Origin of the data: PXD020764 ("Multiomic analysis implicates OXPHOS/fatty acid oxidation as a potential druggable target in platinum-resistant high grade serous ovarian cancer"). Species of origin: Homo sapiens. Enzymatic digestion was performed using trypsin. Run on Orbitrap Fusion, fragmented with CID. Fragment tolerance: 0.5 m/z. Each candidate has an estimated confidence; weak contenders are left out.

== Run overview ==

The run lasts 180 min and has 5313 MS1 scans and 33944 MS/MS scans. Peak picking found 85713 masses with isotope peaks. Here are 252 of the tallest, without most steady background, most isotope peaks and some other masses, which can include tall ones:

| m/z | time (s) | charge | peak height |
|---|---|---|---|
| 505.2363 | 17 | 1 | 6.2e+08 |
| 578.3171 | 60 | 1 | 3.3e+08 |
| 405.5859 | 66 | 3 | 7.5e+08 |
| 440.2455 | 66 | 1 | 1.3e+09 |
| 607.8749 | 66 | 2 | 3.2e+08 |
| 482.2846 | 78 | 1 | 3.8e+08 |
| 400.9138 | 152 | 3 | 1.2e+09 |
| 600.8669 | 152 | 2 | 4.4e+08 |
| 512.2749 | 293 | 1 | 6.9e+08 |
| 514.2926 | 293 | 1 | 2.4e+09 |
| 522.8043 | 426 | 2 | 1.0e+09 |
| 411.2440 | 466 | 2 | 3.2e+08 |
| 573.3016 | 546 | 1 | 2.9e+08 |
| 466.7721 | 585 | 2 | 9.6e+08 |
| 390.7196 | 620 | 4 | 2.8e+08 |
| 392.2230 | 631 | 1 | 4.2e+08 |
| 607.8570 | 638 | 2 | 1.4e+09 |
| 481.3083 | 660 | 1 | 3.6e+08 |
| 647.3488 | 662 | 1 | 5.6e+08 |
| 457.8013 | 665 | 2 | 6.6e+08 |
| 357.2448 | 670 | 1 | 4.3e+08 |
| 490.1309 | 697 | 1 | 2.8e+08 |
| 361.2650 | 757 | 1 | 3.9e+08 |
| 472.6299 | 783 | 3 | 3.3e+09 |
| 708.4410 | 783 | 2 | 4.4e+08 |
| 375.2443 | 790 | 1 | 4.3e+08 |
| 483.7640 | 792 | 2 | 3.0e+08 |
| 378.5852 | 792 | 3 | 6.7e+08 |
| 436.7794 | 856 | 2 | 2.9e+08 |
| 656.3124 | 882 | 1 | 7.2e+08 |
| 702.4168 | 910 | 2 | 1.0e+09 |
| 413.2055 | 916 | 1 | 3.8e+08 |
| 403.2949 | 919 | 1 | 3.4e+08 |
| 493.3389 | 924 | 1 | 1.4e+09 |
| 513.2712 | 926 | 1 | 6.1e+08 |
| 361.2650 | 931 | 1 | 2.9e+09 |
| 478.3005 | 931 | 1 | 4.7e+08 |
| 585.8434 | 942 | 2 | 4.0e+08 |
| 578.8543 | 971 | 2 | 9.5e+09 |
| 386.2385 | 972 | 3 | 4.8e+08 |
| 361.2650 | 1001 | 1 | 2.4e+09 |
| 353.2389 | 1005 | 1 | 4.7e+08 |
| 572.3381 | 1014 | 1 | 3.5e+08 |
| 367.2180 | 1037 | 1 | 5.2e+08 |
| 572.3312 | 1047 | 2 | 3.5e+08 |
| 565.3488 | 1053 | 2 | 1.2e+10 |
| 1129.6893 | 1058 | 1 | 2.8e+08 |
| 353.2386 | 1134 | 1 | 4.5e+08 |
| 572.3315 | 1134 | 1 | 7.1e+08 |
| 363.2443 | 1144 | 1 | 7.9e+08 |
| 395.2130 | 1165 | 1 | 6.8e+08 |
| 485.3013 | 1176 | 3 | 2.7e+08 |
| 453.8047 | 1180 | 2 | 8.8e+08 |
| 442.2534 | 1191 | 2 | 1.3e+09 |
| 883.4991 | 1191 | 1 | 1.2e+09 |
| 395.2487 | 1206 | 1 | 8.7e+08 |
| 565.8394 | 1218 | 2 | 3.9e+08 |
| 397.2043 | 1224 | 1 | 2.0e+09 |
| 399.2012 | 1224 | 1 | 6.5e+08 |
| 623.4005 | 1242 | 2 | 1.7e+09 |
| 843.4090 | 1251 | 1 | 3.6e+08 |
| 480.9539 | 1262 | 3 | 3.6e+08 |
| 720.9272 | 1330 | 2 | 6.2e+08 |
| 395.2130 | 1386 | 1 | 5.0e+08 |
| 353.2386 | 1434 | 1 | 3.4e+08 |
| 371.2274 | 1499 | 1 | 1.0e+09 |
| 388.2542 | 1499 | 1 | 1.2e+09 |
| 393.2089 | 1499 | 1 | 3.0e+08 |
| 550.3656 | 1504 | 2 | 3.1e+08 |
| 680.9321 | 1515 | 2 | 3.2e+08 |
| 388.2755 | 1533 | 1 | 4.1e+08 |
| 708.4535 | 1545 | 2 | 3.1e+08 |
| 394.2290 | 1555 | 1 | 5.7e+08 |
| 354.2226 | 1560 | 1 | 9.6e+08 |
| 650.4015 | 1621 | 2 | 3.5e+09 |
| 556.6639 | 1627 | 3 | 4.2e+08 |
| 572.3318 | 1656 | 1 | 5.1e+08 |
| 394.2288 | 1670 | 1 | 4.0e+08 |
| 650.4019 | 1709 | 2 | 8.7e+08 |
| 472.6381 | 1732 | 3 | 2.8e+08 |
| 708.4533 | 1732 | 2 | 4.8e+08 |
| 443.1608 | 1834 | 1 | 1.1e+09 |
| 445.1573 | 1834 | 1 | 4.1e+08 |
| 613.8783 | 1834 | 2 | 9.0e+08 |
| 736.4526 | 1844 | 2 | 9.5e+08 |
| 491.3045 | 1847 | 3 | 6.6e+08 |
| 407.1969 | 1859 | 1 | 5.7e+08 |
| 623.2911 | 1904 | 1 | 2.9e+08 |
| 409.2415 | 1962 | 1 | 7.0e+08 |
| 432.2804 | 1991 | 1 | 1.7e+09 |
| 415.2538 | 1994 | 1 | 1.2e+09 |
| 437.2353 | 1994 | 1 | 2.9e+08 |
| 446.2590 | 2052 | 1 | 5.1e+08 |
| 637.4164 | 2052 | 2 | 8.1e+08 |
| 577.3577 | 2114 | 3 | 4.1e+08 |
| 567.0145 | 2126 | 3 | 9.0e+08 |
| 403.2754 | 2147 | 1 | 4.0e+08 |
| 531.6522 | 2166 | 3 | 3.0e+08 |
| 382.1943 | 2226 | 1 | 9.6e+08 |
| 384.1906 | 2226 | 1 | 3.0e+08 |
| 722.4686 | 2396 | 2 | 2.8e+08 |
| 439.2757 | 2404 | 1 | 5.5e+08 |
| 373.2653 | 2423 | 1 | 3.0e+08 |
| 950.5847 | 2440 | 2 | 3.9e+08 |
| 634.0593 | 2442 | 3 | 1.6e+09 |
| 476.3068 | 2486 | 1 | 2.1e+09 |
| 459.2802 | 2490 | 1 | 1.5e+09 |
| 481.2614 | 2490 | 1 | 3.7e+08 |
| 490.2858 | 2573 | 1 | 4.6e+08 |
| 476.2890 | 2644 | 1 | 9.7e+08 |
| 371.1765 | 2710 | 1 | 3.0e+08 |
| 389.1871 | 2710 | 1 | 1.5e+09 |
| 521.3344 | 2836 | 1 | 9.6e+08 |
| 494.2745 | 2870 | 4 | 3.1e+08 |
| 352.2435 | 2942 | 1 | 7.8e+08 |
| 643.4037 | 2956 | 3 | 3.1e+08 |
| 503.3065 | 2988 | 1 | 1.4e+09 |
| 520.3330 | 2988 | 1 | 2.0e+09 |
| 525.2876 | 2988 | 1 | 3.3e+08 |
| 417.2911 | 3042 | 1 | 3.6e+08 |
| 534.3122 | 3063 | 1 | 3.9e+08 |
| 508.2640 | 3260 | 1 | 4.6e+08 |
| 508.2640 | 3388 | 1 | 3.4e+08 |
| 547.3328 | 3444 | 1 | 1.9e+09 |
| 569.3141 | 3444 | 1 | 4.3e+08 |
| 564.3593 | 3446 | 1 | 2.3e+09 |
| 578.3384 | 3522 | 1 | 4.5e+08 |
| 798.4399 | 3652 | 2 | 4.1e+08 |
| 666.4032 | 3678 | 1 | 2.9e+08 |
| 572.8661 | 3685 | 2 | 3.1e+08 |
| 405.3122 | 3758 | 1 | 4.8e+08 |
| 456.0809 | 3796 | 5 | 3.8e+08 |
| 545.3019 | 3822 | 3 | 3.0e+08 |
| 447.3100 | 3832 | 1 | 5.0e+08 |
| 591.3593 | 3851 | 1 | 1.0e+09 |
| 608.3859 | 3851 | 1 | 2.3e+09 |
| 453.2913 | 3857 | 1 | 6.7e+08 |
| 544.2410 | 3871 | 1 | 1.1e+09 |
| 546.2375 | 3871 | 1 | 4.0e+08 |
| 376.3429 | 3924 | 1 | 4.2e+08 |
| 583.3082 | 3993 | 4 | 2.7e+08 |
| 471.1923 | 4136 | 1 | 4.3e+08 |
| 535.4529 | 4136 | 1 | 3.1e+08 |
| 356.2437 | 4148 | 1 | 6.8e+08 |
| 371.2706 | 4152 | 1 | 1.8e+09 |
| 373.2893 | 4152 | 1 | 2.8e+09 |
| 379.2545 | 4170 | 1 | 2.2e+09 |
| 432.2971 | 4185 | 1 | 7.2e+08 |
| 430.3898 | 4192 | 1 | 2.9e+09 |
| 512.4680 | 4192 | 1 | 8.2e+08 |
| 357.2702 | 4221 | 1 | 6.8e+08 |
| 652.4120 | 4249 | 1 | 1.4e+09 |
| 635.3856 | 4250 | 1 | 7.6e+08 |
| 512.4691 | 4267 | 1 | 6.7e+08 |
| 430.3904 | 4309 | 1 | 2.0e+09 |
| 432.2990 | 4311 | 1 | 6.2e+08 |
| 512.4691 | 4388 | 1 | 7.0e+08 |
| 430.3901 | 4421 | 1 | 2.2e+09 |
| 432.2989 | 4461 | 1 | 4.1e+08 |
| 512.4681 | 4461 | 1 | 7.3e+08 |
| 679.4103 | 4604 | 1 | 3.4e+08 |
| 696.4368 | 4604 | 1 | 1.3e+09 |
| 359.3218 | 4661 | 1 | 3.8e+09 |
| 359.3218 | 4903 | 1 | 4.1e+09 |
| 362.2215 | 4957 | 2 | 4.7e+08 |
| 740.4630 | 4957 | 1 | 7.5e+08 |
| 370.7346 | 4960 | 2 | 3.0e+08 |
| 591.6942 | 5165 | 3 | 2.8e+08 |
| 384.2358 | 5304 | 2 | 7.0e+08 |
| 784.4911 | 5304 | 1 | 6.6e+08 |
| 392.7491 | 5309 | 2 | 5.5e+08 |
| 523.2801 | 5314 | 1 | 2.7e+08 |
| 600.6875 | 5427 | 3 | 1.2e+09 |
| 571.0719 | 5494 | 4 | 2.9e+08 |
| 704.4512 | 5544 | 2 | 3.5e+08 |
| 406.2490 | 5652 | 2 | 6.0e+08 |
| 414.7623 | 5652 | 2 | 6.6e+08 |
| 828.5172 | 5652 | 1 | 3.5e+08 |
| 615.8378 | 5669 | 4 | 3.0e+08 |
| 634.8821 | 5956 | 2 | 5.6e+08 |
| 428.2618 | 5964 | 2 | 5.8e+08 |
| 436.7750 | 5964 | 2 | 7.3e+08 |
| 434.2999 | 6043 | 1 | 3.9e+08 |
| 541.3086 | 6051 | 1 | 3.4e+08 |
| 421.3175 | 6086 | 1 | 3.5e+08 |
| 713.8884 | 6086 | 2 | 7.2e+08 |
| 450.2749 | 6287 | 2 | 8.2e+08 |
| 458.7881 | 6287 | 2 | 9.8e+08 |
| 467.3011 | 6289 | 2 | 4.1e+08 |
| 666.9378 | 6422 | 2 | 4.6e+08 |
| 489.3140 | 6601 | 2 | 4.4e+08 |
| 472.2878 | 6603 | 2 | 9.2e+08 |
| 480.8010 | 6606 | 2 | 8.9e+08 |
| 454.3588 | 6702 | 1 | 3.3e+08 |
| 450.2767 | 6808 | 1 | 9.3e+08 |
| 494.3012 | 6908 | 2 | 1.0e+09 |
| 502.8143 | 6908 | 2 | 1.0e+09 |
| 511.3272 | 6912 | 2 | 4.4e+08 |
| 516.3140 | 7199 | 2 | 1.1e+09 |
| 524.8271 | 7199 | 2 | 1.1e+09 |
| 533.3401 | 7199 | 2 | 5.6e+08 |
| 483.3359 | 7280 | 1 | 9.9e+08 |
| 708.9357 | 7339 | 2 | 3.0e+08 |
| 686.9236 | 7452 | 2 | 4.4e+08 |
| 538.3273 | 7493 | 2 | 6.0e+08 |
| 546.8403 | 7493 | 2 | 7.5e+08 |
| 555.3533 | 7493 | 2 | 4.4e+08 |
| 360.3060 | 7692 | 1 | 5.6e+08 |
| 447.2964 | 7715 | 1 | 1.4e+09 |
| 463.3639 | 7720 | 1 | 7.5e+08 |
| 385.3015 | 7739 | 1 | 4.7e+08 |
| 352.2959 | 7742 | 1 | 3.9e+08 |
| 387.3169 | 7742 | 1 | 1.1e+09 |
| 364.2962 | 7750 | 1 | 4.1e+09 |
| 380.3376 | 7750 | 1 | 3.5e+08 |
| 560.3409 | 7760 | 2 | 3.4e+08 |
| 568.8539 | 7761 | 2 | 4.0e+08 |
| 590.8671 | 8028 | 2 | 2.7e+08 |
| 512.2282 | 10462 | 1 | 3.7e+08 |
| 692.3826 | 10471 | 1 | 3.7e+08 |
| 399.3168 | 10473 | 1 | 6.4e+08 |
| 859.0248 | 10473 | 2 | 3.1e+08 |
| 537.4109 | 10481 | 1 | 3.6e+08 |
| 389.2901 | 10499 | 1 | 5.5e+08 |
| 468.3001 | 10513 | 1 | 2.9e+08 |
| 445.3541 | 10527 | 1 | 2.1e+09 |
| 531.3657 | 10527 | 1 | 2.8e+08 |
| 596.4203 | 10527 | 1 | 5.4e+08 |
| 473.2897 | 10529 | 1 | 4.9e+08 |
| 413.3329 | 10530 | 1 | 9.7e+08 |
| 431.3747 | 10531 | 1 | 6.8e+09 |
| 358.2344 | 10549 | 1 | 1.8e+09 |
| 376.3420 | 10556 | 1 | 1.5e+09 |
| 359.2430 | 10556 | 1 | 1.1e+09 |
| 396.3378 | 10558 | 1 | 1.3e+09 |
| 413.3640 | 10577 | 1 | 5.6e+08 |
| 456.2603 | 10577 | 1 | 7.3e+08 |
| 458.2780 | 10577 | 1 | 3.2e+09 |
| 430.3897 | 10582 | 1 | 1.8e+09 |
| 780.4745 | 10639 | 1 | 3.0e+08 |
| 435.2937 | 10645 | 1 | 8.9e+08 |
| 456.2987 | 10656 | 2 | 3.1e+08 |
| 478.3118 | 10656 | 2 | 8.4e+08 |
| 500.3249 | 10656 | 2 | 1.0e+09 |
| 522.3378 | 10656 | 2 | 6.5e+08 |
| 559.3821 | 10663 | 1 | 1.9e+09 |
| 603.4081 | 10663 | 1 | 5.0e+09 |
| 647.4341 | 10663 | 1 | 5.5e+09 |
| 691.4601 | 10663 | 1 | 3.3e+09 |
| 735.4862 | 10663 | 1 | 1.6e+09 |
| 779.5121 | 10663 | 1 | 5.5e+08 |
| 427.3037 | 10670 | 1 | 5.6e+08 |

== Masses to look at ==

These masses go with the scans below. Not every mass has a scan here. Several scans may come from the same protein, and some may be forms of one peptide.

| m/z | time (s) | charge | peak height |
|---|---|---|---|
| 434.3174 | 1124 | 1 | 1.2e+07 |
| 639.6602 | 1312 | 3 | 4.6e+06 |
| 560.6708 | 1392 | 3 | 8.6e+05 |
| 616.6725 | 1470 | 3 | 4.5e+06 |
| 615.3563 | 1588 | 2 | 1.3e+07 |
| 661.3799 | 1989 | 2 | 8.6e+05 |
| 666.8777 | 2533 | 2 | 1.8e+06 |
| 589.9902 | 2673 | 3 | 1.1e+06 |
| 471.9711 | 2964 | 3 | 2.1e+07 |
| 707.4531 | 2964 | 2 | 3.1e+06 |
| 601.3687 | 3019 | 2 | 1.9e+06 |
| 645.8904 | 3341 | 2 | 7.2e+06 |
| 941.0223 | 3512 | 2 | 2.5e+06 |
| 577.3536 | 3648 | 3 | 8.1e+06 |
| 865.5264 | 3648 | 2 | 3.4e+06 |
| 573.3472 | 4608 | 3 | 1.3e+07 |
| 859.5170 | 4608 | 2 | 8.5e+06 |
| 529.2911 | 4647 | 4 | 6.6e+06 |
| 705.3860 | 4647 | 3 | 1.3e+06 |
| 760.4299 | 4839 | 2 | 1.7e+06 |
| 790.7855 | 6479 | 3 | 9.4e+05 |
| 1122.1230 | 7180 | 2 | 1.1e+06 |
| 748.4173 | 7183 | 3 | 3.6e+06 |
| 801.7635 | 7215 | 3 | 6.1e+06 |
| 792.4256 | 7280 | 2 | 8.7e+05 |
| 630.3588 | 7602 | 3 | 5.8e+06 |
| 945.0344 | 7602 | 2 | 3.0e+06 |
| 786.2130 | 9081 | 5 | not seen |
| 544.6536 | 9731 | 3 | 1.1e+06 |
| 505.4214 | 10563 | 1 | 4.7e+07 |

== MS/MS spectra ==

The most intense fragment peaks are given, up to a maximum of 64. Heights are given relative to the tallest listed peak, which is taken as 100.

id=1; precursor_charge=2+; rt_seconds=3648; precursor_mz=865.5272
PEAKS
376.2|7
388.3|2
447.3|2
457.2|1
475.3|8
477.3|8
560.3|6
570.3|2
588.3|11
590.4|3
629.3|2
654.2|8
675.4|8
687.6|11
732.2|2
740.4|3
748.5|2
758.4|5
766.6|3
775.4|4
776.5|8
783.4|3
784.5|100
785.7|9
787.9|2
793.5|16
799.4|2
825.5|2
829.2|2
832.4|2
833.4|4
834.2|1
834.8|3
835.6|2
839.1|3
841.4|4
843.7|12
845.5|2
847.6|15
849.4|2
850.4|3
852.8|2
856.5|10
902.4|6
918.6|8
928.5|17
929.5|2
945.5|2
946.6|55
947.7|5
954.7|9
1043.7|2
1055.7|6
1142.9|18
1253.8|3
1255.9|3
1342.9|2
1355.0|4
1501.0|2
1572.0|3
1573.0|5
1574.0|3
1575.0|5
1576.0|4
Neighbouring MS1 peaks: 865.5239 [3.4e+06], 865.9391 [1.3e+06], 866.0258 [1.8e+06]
Likeliest peptide: (tmt)-GTSISTK(ac)PPLTK(tmt)
Chance of being right: 0.99
Matched peaks: y1 at 376.2, y2 at 477.3, y3 at 590.4, y4 at 687.6, y5 at 784.5, y6 at 954.7, y7 at 1055.7, y8 at 1142.9, y9 at 1255.9, y10 at 1342.9, b2 at 388.3, b3 at 475.3, b4 at 588.3, b5 at 675.4, b6 at 776.5, b7 at 946.6, b8 at 1043.7, b10 at 1253.8, y5-H2O at 766.6, b4-H2O at 570.3, b6-H2O at 758.4, b7-H2O at 928.5, a3 at 447.3, a6 at 748.5, a7 at 918.6, precursor-H2O 2+ at 856.5, b7 isotope at 947.7

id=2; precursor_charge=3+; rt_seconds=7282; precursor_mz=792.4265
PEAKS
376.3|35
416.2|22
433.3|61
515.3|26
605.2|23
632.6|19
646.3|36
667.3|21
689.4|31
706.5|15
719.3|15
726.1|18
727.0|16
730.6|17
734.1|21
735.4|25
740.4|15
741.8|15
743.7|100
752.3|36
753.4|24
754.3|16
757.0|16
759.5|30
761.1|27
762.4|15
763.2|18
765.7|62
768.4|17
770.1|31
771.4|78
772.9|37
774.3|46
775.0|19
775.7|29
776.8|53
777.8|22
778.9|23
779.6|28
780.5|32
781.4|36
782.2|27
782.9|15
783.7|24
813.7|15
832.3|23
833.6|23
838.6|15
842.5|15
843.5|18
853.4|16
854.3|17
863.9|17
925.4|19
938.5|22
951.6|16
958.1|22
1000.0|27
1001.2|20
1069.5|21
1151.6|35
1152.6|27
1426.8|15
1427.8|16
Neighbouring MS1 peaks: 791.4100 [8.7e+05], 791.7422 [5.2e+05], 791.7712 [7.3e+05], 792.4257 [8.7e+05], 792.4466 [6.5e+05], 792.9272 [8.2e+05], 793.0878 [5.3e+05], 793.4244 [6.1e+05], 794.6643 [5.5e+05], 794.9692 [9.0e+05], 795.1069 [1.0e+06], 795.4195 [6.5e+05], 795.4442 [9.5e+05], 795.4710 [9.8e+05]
Likeliest peptide: no peptide assigned

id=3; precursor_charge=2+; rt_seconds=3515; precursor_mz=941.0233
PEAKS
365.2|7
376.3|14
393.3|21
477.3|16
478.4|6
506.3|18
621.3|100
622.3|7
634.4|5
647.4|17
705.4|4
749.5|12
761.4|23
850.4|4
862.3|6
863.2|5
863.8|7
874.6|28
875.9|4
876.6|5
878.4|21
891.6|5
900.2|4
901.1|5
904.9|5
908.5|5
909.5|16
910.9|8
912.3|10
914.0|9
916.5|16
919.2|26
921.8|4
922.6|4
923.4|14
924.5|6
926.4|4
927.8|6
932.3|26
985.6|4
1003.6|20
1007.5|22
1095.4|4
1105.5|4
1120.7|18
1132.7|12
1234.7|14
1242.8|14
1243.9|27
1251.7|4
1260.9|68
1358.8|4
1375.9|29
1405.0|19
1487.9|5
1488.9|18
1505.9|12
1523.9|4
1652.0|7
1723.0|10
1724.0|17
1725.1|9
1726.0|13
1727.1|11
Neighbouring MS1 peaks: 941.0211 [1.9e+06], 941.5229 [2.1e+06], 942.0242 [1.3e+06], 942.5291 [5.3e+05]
Likeliest peptide: (tmt)-YIDQEELNK(ac)TK(tmt)
Chance of being right: 0.99
Matched peaks: y1 at 376.3, y2 at 477.3, y3 at 647.4, y4 at 761.4, y5 at 874.6, y6 at 1003.6, y7 at 1132.7, y8 at 1260.9, y9 at 1375.9, y10 at 1488.9, b1 at 393.3, b2 at 506.3, b3 at 621.3, b4 at 749.5, b5 at 878.4, b6 at 1007.5, b7 at 1120.7, b8 at 1234.7, b10 at 1505.9, y6-H2O at 985.6, y8-H2O at 1242.8, y9-NH3 at 1358.8, b10-H2O at 1487.9, a1 at 365.2, a5 at 850.4, precursor-H2O 2+ at 932.3, b3 isotope at 622.3

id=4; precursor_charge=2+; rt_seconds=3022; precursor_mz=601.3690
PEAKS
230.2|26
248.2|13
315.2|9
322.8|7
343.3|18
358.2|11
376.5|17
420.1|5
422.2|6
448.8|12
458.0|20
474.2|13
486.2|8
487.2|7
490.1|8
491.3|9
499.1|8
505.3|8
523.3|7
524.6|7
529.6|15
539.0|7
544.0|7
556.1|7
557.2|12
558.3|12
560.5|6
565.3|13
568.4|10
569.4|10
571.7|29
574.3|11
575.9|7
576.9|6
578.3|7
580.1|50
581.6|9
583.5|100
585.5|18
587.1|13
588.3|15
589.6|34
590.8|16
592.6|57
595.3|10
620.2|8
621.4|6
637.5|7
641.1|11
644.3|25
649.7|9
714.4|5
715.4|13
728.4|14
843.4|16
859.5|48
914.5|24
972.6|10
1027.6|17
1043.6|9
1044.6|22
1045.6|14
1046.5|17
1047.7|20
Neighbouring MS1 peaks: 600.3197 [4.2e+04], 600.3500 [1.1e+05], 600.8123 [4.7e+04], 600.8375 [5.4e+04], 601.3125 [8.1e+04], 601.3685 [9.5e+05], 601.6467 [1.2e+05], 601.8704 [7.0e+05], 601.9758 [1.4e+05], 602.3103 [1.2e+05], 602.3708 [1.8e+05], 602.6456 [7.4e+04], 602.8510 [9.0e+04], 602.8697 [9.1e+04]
Likeliest peptide: (tmt)-IMK(ac)AQALR
Chance of being right: 0.99
Matched peaks: y5 at 558.3, y6 at 728.4, y7 at 859.5, b1 at 343.3, b2 at 474.2, b3 at 644.3, b4 at 715.4, b5 at 843.4, b6 at 914.5, b7 at 1027.6, a1 at 315.2, precursor-H2O 2+ at 592.6

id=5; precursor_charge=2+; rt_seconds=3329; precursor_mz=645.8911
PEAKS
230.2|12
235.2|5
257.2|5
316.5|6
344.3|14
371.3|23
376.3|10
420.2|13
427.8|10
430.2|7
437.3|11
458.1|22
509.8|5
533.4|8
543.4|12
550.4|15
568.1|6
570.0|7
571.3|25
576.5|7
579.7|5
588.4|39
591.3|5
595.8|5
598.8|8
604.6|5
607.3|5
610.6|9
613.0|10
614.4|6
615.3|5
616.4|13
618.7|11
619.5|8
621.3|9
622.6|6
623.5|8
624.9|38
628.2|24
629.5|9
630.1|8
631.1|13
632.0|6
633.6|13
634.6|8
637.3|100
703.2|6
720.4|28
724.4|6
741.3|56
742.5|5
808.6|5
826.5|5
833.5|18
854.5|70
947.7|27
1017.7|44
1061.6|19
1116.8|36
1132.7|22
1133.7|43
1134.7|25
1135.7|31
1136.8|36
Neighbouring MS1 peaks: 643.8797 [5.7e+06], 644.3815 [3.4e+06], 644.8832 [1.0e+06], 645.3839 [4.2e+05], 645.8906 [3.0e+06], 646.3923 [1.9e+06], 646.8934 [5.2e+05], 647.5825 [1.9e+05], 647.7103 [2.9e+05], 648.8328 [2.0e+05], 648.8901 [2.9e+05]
Likeliest peptide: (tmt)-NNIK(ac)LYVR
Chance of being right: 0.99
Matched peaks: y3 at 437.3, y4 at 550.4, y5 at 720.4, y6 at 833.5, y7 at 947.7, b1 at 344.3, b2 at 458.1, b3 at 571.3, b4 at 741.3, b4 2+ at 371.3, b5 at 854.5, b5 2+ at 427.8, b6 at 1017.7, b7 at 1116.8, y2-NH3 at 257.2, y3-NH3 at 420.2, y4-NH3 at 533.4, b4-NH3 at 724.4, a2 at 430.2, a3 at 543.4, a5 at 826.5, precursor-H2O 2+ at 637.3, b4 isotope at 742.5

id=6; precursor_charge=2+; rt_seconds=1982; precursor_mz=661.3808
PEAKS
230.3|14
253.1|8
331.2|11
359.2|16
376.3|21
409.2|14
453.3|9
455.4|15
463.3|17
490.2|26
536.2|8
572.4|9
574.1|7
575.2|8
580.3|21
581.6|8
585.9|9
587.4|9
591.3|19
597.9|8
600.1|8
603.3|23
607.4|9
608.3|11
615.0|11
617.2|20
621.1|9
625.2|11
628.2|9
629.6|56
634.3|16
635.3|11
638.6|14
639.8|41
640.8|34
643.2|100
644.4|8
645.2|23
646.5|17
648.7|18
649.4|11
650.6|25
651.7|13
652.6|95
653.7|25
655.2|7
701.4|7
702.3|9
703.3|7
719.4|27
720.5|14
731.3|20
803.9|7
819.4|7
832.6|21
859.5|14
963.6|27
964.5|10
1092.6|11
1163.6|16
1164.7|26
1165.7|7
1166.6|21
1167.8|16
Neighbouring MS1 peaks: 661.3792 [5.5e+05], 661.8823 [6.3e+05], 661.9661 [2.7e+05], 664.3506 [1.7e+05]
Likeliest peptide: (tmt)-EMLQQSK(tmt)
Chance of being right: 0.99
Matched peaks: y1 at 376.3, y2 at 463.3, y3 at 591.3, y4 at 719.4, y5 at 832.6, y6 at 963.6, b1 at 359.2, b2 at 490.2, b3 at 603.3, b4 at 731.3, b5 at 859.5, y4-H2O at 701.4, a1 at 331.2, a3 at 575.2, precursor-H2O 2+ at 652.6, y4 isotope at 720.5, y6 isotope at 964.5

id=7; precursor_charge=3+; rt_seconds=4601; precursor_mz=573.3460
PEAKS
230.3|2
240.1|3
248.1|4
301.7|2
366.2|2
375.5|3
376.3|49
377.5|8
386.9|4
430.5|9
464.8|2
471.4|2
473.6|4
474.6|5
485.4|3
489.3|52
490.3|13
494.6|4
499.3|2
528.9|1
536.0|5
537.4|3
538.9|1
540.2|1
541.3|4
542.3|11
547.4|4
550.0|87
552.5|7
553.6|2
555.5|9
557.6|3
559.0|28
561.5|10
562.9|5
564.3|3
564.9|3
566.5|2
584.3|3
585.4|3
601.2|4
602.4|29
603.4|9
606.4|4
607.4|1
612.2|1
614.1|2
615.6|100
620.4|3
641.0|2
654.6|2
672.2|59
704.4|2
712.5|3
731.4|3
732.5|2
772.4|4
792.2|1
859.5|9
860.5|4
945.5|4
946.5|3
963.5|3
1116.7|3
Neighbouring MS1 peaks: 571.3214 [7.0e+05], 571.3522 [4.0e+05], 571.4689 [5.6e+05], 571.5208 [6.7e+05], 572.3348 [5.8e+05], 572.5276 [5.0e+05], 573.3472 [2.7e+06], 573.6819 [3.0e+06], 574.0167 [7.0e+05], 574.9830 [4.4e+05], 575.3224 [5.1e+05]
Likeliest peptide: (tmt)-EMLQQSK(ac)ILK(tmt)
Chance of being right: 0.99
Matched peaks: y1 at 376.3, y2 at 489.3, y3 at 602.4, y4 at 772.4, y4 2+ at 386.9, y6 2+ at 494.6, b4 at 731.4, b7 at 1116.7, b7 2+ at 559.0, b8 2+ at 615.6, b9 2+ at 672.2, y2-H2O at 471.4, y5 2+ or b5 2+ at 430.5, b7-H2O 2+ or y7-NH3 2+ at 550.0, b5 or y5 at 859.5, y1 isotope at 377.5

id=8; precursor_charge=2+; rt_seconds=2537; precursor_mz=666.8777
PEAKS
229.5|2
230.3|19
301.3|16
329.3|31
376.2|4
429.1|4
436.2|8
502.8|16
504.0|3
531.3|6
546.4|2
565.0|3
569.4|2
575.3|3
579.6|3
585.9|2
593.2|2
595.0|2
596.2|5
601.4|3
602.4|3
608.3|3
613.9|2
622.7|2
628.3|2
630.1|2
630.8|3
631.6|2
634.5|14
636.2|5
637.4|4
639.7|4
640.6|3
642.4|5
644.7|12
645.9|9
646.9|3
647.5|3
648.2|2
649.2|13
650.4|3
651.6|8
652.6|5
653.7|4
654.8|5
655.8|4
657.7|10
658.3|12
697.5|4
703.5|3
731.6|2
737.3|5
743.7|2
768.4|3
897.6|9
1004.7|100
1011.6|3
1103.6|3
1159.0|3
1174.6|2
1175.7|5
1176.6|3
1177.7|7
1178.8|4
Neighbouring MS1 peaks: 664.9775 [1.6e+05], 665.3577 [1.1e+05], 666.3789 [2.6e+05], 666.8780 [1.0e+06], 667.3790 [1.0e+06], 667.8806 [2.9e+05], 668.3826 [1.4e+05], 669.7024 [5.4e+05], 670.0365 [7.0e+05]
Likeliest peptide: (tmt)-VPK(ac)TAENFR
Chance of being right: 0.99
Matched peaks: y3 at 436.2, y5 at 636.2, y6 at 737.3, y8 at 1004.7, y8 2+ at 502.8, b1 at 329.3, b3 at 596.2, b4 at 697.5, b5 at 768.4, b6 at 897.6, b7 at 1011.6, a1 at 301.3, precursor-H2O 2+ at 657.7

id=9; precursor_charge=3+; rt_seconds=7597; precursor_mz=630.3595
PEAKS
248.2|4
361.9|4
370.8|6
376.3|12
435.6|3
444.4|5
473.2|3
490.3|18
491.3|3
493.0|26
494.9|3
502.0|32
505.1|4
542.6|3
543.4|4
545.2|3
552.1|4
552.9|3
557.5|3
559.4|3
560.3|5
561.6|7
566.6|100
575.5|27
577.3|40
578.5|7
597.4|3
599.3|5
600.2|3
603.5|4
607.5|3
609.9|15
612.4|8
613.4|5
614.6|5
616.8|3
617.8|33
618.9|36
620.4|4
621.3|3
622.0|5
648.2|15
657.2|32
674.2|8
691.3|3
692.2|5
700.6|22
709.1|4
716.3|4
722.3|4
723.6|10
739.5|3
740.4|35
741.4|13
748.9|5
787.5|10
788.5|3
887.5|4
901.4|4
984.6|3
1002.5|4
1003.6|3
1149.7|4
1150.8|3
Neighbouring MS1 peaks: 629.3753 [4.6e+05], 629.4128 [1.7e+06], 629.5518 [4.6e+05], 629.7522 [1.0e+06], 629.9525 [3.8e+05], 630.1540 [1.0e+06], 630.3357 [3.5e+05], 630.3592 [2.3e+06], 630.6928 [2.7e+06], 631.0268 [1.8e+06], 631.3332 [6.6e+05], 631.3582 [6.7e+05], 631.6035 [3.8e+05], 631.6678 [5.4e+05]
Likeliest peptide: (tmt)-MSLIINTFYSNK(tmt)
Chance of being right: 0.99
Matched peaks: y1 at 376.3, y2 at 490.3, y3 at 577.3, y4 at 740.4, y5 at 887.5, y6 2+ at 494.9, b5 at 787.5, b7 at 1002.5, b7 2+ at 502.0, b8 at 1149.7, b8 2+ at 575.5, b9 2+ at 657.2, b10 2+ at 700.6, y2-NH3 at 473.2, y3-H2O at 559.4, y3-NH3 at 560.3, b7-H2O at 984.6, b7-H2O 2+ at 493.0, b8-H2O 2+ at 566.6, b9-H2O 2+ at 648.2, y2 isotope at 491.3, y3 isotope at 578.5, y4 isotope at 741.4, b5 isotope at 788.5, b7 isotope at 1003.6, b8 isotope at 1150.8

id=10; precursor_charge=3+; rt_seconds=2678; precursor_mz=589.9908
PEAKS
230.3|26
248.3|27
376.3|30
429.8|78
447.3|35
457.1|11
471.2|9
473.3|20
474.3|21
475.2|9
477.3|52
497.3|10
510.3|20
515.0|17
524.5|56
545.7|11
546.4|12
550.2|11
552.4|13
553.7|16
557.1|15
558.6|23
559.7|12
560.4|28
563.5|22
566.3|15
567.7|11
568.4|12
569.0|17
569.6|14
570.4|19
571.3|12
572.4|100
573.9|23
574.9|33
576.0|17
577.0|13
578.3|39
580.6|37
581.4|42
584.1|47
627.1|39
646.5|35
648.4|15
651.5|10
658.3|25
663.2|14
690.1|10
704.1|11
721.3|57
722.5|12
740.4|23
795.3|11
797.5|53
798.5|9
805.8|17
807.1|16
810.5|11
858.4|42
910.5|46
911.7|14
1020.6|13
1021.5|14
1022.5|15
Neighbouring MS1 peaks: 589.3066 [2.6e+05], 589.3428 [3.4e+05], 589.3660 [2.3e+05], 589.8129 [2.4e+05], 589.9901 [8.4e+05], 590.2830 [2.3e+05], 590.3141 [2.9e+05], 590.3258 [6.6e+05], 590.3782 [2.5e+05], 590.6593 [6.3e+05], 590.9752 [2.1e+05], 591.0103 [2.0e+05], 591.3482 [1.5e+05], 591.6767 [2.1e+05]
Likeliest peptide: (tmt)-NLK(ac)LGIHEDSTNR
Chance of being right: 0.99
Matched peaks: y4 at 477.3, y6 at 721.3, y7 at 858.4, y7 2+ at 429.8, y9 2+ at 515.0, b6 at 910.5, b7 2+ at 524.5, b9 2+ at 646.5, b10 2+ at 690.1, b4 or b11 2+ at 740.4, b5 or b12 2+ at 797.5, precursor-H2O 3+ at 584.1, b6 isotope at 911.7

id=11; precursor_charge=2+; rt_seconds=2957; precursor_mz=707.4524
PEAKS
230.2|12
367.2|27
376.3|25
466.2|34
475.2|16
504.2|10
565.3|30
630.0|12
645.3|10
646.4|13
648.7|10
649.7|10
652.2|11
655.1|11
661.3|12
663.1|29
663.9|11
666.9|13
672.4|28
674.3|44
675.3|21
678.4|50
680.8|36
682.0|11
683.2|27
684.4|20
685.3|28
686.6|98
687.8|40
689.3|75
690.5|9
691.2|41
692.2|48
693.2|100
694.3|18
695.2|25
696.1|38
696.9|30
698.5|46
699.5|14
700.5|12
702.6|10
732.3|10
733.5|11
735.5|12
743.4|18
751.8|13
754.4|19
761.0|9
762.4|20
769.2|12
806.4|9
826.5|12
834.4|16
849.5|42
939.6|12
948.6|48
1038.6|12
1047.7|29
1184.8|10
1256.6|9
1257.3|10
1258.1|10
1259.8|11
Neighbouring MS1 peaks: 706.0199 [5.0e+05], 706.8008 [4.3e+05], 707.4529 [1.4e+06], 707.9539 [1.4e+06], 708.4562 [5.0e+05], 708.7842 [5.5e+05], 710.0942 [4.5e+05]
Likeliest peptide: (tmt)-HVVFGK(ac)VK(tmt)
Chance of being right: 0.99
Matched peaks: y1 at 376.3, y3 at 645.3, y4 at 702.6, y5 at 849.5, y6 at 948.6, y7 at 1047.7, b1 at 367.2, b2 at 466.2, b3 at 565.3, b6 at 939.6, b7 at 1038.6, precursor-H2O 2+ at 698.5

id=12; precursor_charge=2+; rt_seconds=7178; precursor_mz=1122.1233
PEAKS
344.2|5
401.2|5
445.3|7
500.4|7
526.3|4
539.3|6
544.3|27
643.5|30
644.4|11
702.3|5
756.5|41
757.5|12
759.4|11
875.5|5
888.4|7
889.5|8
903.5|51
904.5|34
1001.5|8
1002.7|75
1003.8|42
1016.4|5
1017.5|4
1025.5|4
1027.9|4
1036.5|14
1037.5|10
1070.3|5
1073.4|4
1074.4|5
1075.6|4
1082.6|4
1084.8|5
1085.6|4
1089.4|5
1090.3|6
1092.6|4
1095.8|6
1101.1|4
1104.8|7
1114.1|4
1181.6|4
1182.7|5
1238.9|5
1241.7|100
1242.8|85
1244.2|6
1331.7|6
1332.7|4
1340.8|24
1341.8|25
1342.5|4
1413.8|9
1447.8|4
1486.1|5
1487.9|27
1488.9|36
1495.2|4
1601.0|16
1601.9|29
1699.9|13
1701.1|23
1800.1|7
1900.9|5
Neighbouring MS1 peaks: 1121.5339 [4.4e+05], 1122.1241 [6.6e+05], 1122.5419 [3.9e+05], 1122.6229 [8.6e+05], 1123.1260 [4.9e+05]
Likeliest peptide: (tmt)-NTVVLFVPQQEAWVVER
Chance of being right: 0.99
Matched peaks: y6 at 759.4, y7 at 888.4, y10 at 1241.7, y11 at 1340.8, y12 at 1487.9, y13 at 1601.0, y14 at 1699.9, b1 at 344.2, b2 at 445.3, b3 at 544.3, b4 at 643.5, b5 at 756.5, b6 at 903.5, b7 at 1002.7, b3-H2O at 526.3, a6 at 875.5, b4 isotope at 644.4, b5 isotope at 757.5, b6 isotope at 904.5, b7 isotope at 1003.8, y10 isotope at 1242.8, y11 isotope at 1341.8

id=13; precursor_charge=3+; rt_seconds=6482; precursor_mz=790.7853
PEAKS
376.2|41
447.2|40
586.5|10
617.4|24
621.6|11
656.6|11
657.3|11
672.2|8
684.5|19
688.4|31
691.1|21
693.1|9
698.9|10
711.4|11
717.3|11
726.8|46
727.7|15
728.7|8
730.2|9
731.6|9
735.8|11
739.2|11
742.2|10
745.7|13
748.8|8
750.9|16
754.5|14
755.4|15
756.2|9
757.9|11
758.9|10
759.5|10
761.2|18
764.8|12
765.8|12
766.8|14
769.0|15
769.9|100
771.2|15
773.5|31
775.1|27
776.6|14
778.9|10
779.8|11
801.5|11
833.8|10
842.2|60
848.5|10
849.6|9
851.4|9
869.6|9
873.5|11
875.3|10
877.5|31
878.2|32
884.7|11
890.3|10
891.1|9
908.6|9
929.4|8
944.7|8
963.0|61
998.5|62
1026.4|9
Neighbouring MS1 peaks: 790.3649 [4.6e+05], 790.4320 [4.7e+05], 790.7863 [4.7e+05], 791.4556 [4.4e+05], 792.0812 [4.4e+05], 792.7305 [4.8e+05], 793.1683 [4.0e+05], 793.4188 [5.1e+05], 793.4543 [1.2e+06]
Likeliest peptide: (tmt)-AEQINQAAGEASAVLAK(ac)AK(tmt)
Chance of being right: 0.90
Matched peaks: y1 at 376.2, y2 at 447.2, y3 at 617.4, y4 at 688.4, y5 at 801.5, b13 2+ at 735.8, b15 2+ at 842.2, b16 2+ at 877.5, b17 2+ at 963.0, b18 2+ at 998.5, b13-H2O 2+ at 726.8

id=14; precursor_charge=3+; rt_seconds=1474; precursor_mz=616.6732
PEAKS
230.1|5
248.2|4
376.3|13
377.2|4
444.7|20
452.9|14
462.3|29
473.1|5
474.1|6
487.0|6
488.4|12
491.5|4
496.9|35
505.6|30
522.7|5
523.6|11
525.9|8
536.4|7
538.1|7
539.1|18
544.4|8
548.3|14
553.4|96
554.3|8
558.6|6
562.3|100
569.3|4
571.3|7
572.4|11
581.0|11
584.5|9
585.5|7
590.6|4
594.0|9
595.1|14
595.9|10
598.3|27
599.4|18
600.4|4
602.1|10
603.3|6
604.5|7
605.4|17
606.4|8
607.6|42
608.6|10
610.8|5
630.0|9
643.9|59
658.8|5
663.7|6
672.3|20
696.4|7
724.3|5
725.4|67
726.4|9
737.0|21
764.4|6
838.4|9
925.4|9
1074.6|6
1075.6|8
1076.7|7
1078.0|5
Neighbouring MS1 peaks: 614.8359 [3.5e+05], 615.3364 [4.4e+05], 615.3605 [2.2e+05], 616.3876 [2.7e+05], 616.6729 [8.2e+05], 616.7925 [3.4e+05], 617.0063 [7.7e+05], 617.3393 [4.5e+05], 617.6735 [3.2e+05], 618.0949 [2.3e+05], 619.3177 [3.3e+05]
Likeliest peptide: (tmt)-HNGTGGK(ac)SIYGEK(tmt)
Chance of being right: 0.99
Matched peaks: y1 at 376.3, y3 at 562.3, y4 at 725.4, y5 at 838.4, y6 at 925.4, y7 2+ at 548.3, y9 2+ at 605.4, b5 at 696.4, b7 2+ at 462.3, b10 2+ at 643.9, b11 2+ at 672.3, b12 2+ at 737.0, y3-H2O at 544.4, b8-H2O 2+ at 496.9, b9-H2O 2+ at 553.4, b8 2+ or y2 at 505.6, precursor-H2O 3+ at 610.8, y4 isotope at 726.4

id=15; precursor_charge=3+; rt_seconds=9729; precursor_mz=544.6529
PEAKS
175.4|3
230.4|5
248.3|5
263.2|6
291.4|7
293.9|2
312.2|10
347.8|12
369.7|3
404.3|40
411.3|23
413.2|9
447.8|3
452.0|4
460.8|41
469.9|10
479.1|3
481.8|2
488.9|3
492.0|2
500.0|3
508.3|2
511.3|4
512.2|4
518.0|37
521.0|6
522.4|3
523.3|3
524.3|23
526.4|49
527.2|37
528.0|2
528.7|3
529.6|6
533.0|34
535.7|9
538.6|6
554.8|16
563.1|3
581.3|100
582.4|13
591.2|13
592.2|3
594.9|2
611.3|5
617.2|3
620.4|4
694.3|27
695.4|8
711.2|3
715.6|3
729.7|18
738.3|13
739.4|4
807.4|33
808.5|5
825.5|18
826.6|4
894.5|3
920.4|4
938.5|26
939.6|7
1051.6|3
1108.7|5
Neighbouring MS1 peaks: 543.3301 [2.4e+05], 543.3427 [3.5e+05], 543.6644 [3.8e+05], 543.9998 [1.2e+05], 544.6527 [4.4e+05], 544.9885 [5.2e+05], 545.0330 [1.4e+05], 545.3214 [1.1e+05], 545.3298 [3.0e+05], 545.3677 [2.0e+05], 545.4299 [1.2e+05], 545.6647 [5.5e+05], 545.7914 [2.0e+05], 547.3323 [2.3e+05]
Likeliest peptide: (tmt)-DFVFSLLGLVHR
Chance of being right: 0.99
Matched peaks: y2 at 312.2, y3 at 411.3, y4 at 524.3, y5 at 581.3, y6 at 694.3, y6 2+ at 347.8, y7 at 807.4, y7 2+ at 404.3, y8 at 894.5, y8 2+ at 447.8, b3 at 591.2, b4 at 738.3, b5 at 825.5, b5 2+ at 413.2, b6 at 938.5, b6 2+ at 469.9, b7 at 1051.6, b7 2+ at 526.4, b8 at 1108.7, b8 2+ at 554.8, b9 2+ at 611.3, b11 2+ at 729.7, b6-H2O 2+ at 460.8, y5 isotope at 582.4, b3 isotope at 592.2, y6 isotope at 695.4, b4 isotope at 739.4, y7 isotope at 808.5, b5 isotope at 826.6, b6 isotope at 939.6

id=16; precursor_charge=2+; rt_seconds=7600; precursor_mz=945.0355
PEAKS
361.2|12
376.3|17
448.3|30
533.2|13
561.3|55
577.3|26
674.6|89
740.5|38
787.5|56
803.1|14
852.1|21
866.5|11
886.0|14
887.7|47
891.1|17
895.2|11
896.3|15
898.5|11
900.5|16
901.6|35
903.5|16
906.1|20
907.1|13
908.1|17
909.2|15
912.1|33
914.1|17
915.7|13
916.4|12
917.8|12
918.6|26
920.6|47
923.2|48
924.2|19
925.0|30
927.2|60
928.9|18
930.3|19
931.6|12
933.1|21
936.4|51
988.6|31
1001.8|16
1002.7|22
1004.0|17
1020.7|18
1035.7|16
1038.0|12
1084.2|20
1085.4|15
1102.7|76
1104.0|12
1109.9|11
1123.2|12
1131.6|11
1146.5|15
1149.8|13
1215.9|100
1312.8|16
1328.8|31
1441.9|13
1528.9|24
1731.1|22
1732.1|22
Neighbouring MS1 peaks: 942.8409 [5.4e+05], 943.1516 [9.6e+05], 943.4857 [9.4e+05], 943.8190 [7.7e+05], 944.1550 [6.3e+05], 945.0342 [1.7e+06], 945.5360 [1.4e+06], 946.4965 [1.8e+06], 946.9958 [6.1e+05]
Same neutral mass as scan 9, in a different charge state and at about the same time. Recurring here: that scan's b5, b7, b8, y1, y3, y4 and y5.
Likeliest peptide: (tmt)-MSLIINTFYSNK(tmt)
Chance of being right: 0.99
Matched peaks: y1 at 376.3, y3 at 577.3, y4 at 740.5, y5 at 887.7, y6 at 988.6, y7 at 1102.7, y8 at 1215.9, y9 at 1328.8, y10 at 1441.9, y11 at 1528.9, b1 at 361.2, b2 at 448.3, b3 at 561.3, b4 at 674.6, b5 at 787.5, b6 at 901.6, b7 at 1002.7, b8 at 1149.8, b9 at 1312.8, b8-H2O at 1131.6, a3 at 533.2, precursor-H2O 2+ at 936.4

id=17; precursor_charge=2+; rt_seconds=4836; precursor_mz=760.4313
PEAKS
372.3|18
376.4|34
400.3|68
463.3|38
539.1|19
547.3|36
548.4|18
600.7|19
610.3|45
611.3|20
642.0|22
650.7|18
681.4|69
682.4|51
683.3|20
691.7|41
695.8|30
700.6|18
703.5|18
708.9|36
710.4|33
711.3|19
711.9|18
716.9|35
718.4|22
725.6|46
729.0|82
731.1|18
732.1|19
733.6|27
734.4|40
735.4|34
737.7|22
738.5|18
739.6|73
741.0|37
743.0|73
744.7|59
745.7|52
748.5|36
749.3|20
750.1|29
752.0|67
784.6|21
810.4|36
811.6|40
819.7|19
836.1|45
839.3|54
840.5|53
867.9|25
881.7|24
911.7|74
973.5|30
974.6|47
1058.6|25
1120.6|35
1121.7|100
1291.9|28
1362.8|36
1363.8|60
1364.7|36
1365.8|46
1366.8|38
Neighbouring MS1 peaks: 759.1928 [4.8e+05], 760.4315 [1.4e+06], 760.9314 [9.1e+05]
Likeliest peptide: (tmt)-K(ac)FYEAFSK(tmt)
Chance of being right: 0.99
Matched peaks: y1 at 376.4, y2 at 463.3, y3 at 610.3, y4 at 681.4, y5 at 810.4, y6 at 973.5, y7 at 1120.6, b1 at 400.3, b2 at 547.3, b3 at 710.4, b4 at 839.3, a1 at 372.3, y3 isotope at 611.3, b3 isotope at 711.3

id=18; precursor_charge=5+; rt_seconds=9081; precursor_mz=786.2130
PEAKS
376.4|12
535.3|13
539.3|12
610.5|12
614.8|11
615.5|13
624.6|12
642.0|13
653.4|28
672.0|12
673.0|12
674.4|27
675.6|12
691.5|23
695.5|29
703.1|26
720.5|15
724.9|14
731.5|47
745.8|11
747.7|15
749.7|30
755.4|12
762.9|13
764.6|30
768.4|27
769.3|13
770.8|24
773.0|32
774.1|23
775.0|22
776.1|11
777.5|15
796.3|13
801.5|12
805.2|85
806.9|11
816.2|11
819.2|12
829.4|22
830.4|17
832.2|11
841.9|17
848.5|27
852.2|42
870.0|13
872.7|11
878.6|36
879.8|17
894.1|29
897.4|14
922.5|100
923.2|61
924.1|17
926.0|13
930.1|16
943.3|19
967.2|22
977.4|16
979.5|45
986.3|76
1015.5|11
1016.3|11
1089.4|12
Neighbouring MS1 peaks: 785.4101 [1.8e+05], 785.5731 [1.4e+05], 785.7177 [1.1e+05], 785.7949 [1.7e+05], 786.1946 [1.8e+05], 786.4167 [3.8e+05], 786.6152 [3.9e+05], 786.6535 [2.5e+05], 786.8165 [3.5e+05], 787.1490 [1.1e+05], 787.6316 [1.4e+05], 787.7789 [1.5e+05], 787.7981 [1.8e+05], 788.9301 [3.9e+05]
Likeliest peptide: (tmt)-YRQENQEAVGGFFSQIGELYVVHHLWAYK(tmt)
Chance of being right: 0.99
Matched peaks: y1 at 376.4, y2 at 539.3, y3 at 610.5, y4 at 796.3, y10 2+ at 773.0, y14 2+ at 979.5, b9 2+ at 674.4, b10 2+ at 703.1, b11 2+ at 731.5, b12 2+ at 805.2, b13 2+ at 878.6, b15 2+ at 986.3, y12 2+ or y21 3+ at 894.1

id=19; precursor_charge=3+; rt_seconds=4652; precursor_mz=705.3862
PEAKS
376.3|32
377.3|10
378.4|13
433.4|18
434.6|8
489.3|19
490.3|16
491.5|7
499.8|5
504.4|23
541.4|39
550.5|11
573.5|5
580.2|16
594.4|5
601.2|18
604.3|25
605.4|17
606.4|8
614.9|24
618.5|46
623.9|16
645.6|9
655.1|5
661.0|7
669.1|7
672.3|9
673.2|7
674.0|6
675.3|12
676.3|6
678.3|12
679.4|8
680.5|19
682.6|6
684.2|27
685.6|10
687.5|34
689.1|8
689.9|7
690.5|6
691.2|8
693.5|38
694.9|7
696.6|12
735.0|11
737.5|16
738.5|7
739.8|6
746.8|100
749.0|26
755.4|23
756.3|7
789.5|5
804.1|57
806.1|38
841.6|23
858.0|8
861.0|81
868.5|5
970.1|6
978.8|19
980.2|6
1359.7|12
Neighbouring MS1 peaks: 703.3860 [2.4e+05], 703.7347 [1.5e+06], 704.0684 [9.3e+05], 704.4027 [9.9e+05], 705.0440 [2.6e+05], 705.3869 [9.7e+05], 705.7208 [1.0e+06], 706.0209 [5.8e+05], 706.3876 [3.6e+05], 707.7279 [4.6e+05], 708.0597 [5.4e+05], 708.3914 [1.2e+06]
Likeliest peptide: (tmt)-GLHGIC(cam)MTFLHNAGK(tmt)
Chance of being right: 0.99
Matched peaks: y1 at 376.3, y2 at 433.4, y3 at 504.4, y4 at 618.5, y5 at 755.4, y5 2+ at 378.4, y6 at 868.5, y12 2+ at 789.5, y13 2+ at 858.0, b4 at 594.4, b9 2+ at 623.9, b10 at 1359.7, b10 2+ at 680.5, b11 2+ at 749.0, b12 2+ at 806.1, b13 2+ at 841.6, y5-H2O at 737.5, b8-H2O 2+ at 541.4, b9-H2O 2+ at 614.9, b14-H2O 2+ at 861.0, b6 2+ or y6 2+ at 434.6, y1 isotope at 377.3, y5 isotope at 756.3

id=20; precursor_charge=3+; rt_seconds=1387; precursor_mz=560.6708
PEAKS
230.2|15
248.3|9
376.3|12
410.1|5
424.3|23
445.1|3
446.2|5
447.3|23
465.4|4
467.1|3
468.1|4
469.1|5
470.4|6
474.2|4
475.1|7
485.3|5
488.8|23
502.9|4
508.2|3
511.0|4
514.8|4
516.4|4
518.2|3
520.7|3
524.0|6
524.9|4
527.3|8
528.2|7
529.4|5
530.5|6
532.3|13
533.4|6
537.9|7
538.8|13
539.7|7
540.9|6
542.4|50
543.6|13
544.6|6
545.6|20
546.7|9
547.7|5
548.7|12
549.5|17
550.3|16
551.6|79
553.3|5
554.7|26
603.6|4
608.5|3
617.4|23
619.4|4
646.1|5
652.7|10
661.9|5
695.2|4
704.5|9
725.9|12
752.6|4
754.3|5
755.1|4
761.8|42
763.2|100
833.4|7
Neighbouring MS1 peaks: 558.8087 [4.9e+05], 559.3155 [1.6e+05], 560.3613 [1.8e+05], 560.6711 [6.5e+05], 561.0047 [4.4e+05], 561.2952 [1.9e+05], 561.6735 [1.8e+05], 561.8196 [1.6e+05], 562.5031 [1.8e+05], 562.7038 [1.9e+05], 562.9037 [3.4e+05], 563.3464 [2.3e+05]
Likeliest peptide: (tmt)-K(tmt)MEESK(ac)AK(tmt)
Chance of being right: 0.99
Matched peaks: y1 at 376.3, y2 at 447.3, y4 at 704.5, y5 at 833.4, b3 2+ at 424.3, b4 2+ at 488.8, b5 2+ at 532.3, b7 2+ at 652.7, y3 or b6 2+ at 617.4, precursor-H2O 3+ at 554.7

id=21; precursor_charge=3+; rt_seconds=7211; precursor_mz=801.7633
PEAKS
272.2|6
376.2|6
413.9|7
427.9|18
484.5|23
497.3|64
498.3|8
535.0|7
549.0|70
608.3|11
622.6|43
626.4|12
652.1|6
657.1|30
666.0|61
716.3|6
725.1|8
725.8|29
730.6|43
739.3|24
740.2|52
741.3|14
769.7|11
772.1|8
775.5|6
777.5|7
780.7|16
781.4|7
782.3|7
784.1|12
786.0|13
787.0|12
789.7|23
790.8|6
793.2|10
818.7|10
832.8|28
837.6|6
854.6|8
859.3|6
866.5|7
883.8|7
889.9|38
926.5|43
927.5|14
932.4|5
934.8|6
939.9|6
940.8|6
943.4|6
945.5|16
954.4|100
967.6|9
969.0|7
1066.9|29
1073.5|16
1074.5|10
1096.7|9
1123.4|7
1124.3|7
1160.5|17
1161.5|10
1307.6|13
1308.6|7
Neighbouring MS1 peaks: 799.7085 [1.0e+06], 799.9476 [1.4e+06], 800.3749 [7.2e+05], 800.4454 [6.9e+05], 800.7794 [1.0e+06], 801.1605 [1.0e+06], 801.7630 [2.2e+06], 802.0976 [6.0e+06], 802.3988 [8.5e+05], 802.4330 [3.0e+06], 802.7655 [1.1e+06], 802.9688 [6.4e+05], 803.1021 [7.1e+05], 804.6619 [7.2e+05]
Likeliest peptide: (tmt)-RNQLLLEFSFWNEPQPR
Chance of being right: 0.99
Matched peaks: y2 at 272.2, y4 at 497.3, y5 at 626.4, y6 at 740.2, y7 at 926.5, y8 at 1073.5, y9 at 1160.5, y10 at 1307.6, y12 2+ at 775.5, b5 at 854.6, b5 2+ at 427.9, b6 at 967.6, b6 2+ at 484.5, b7 at 1096.7, b7 2+ at 549.0, b8 2+ at 622.6, b9 2+ at 666.0, b10 2+ at 739.3, b11 2+ at 832.8, b12 2+ at 889.9, b13 2+ at 954.4, b15 2+ at 1066.9, y5-H2O at 608.3, b5-NH3 at 837.6, b9-H2O 2+ at 657.1, b10-H2O 2+ at 730.6, y4 isotope at 498.3, y6 isotope at 741.3, y7 isotope at 927.5, y8 isotope at 1074.5, y9 isotope at 1161.5, y10 isotope at 1308.6

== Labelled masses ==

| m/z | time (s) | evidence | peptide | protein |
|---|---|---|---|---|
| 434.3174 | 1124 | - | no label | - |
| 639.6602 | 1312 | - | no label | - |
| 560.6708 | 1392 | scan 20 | (tmt)-K(tmt)MEESK(ac)AK(tmt) | HSP90AB1 |
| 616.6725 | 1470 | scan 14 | (tmt)-HNGTGGK(ac)SIYGEK(tmt) | PPIA |
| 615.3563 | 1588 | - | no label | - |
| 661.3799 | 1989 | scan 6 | (tmt)-EMLQQSK(tmt) | HSP90AB1 (or a close relative) |
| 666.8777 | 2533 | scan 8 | (tmt)-VPK(ac)TAENFR | PPIA (or a close relative) |
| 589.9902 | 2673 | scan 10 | (tmt)-NLK(ac)LGIHEDSTNR | HSP90AB1 |
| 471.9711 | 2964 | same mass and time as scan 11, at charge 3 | (tmt)-HVVFGK(ac)VK(tmt) | PPIA |
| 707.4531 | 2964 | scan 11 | (tmt)-HVVFGK(ac)VK(tmt) | PPIA |
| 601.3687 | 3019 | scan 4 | (tmt)-IMK(ac)AQALR | HSP90AB1 (or a close relative) |
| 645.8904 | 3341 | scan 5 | (tmt)-NNIK(ac)LYVR | HSP90AB1 (or a close relative) |
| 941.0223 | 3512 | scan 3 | (tmt)-YIDQEELNK(ac)TK(tmt) | HSP90AB1 (or a close relative) |
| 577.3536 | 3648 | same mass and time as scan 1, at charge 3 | (tmt)-GTSISTK(ac)PPLTK(tmt) | RFC4 |
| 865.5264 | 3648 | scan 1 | (tmt)-GTSISTK(ac)PPLTK(tmt) | RFC4 |
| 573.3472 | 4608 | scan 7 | (tmt)-EMLQQSK(ac)ILK(tmt) | HSP90AB1 (or a close relative) |
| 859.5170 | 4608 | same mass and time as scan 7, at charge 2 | (tmt)-EMLQQSK(ac)ILK(tmt) | HSP90AB1 (or a close relative) |
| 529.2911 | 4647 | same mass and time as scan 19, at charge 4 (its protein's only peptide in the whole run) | (tmt)-GLHGIC(cam)MTFLHNAGK(tmt) | STC2 (rests on one peptide) |
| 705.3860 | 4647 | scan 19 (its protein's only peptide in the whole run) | (tmt)-GLHGIC(cam)MTFLHNAGK(tmt) | STC2 (rests on one peptide) |
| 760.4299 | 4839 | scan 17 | (tmt)-K(ac)FYEAFSK(tmt) | HSP90AB1 |
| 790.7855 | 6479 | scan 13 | (tmt)-AEQINQAAGEASAVLAK(ac)AK(tmt) | STOML2 |
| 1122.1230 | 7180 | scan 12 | (tmt)-NTVVLFVPQQEAWVVER | STOML2 |
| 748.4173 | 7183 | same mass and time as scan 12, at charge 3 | (tmt)-NTVVLFVPQQEAWVVER | STOML2 |
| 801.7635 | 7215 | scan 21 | (tmt)-RNQLLLEFSFWNEPQPR | NIPSNAP1 |
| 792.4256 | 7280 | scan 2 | no label | - |
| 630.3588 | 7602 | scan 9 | (tmt)-MSLIINTFYSNK(tmt) | HSP90AB1 (or a close relative) |
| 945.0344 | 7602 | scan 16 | (tmt)-MSLIINTFYSNK(tmt) | HSP90AB1 (or a close relative) |
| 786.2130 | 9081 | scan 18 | (tmt)-YRQENQEAVGGFFSQIGELYVVHHLWAYK(tmt) | NIPSNAP1 |
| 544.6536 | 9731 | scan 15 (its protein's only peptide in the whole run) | (tmt)-DFVFSLLGLVHR | TMEM102 (rests on one peptide) |
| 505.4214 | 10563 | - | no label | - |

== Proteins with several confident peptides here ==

- Scans 3, 4, 5, 6, 7, 9, 10, 16, 17 and 20: 9 peptides of Heat shock protein HSP 90-beta (HSP90AB1, P08238). These scans cover residues 25-36, 276-286, 351-358, 393-402, 428-448, 552-559 and 605-612 of its 724 residues. 6 of the peptides could also come from a close relative.
- Scans 8, 11 and 14: 3 peptides of Peptidyl-prolyl cis-trans isomerase A (PPIA, P62937). These scans cover residues 29-37, 70-82 and 126-133 of its 165 residues. 1 of the peptides could also come from a close relative.
- Scans 12 and 13: 2 peptides of Stomatin-like protein 2, mitochondrial (STOML2, Q9UJZ1). These scans cover residues 35-51 and 234-252 of its 356 residues.
- Scans 18 and 21: 2 peptides of Protein NipSnap homolog 1 (NIPSNAP1, Q9BPW8). These scans cover residues 163-179 and 210-238 of its 284 residues.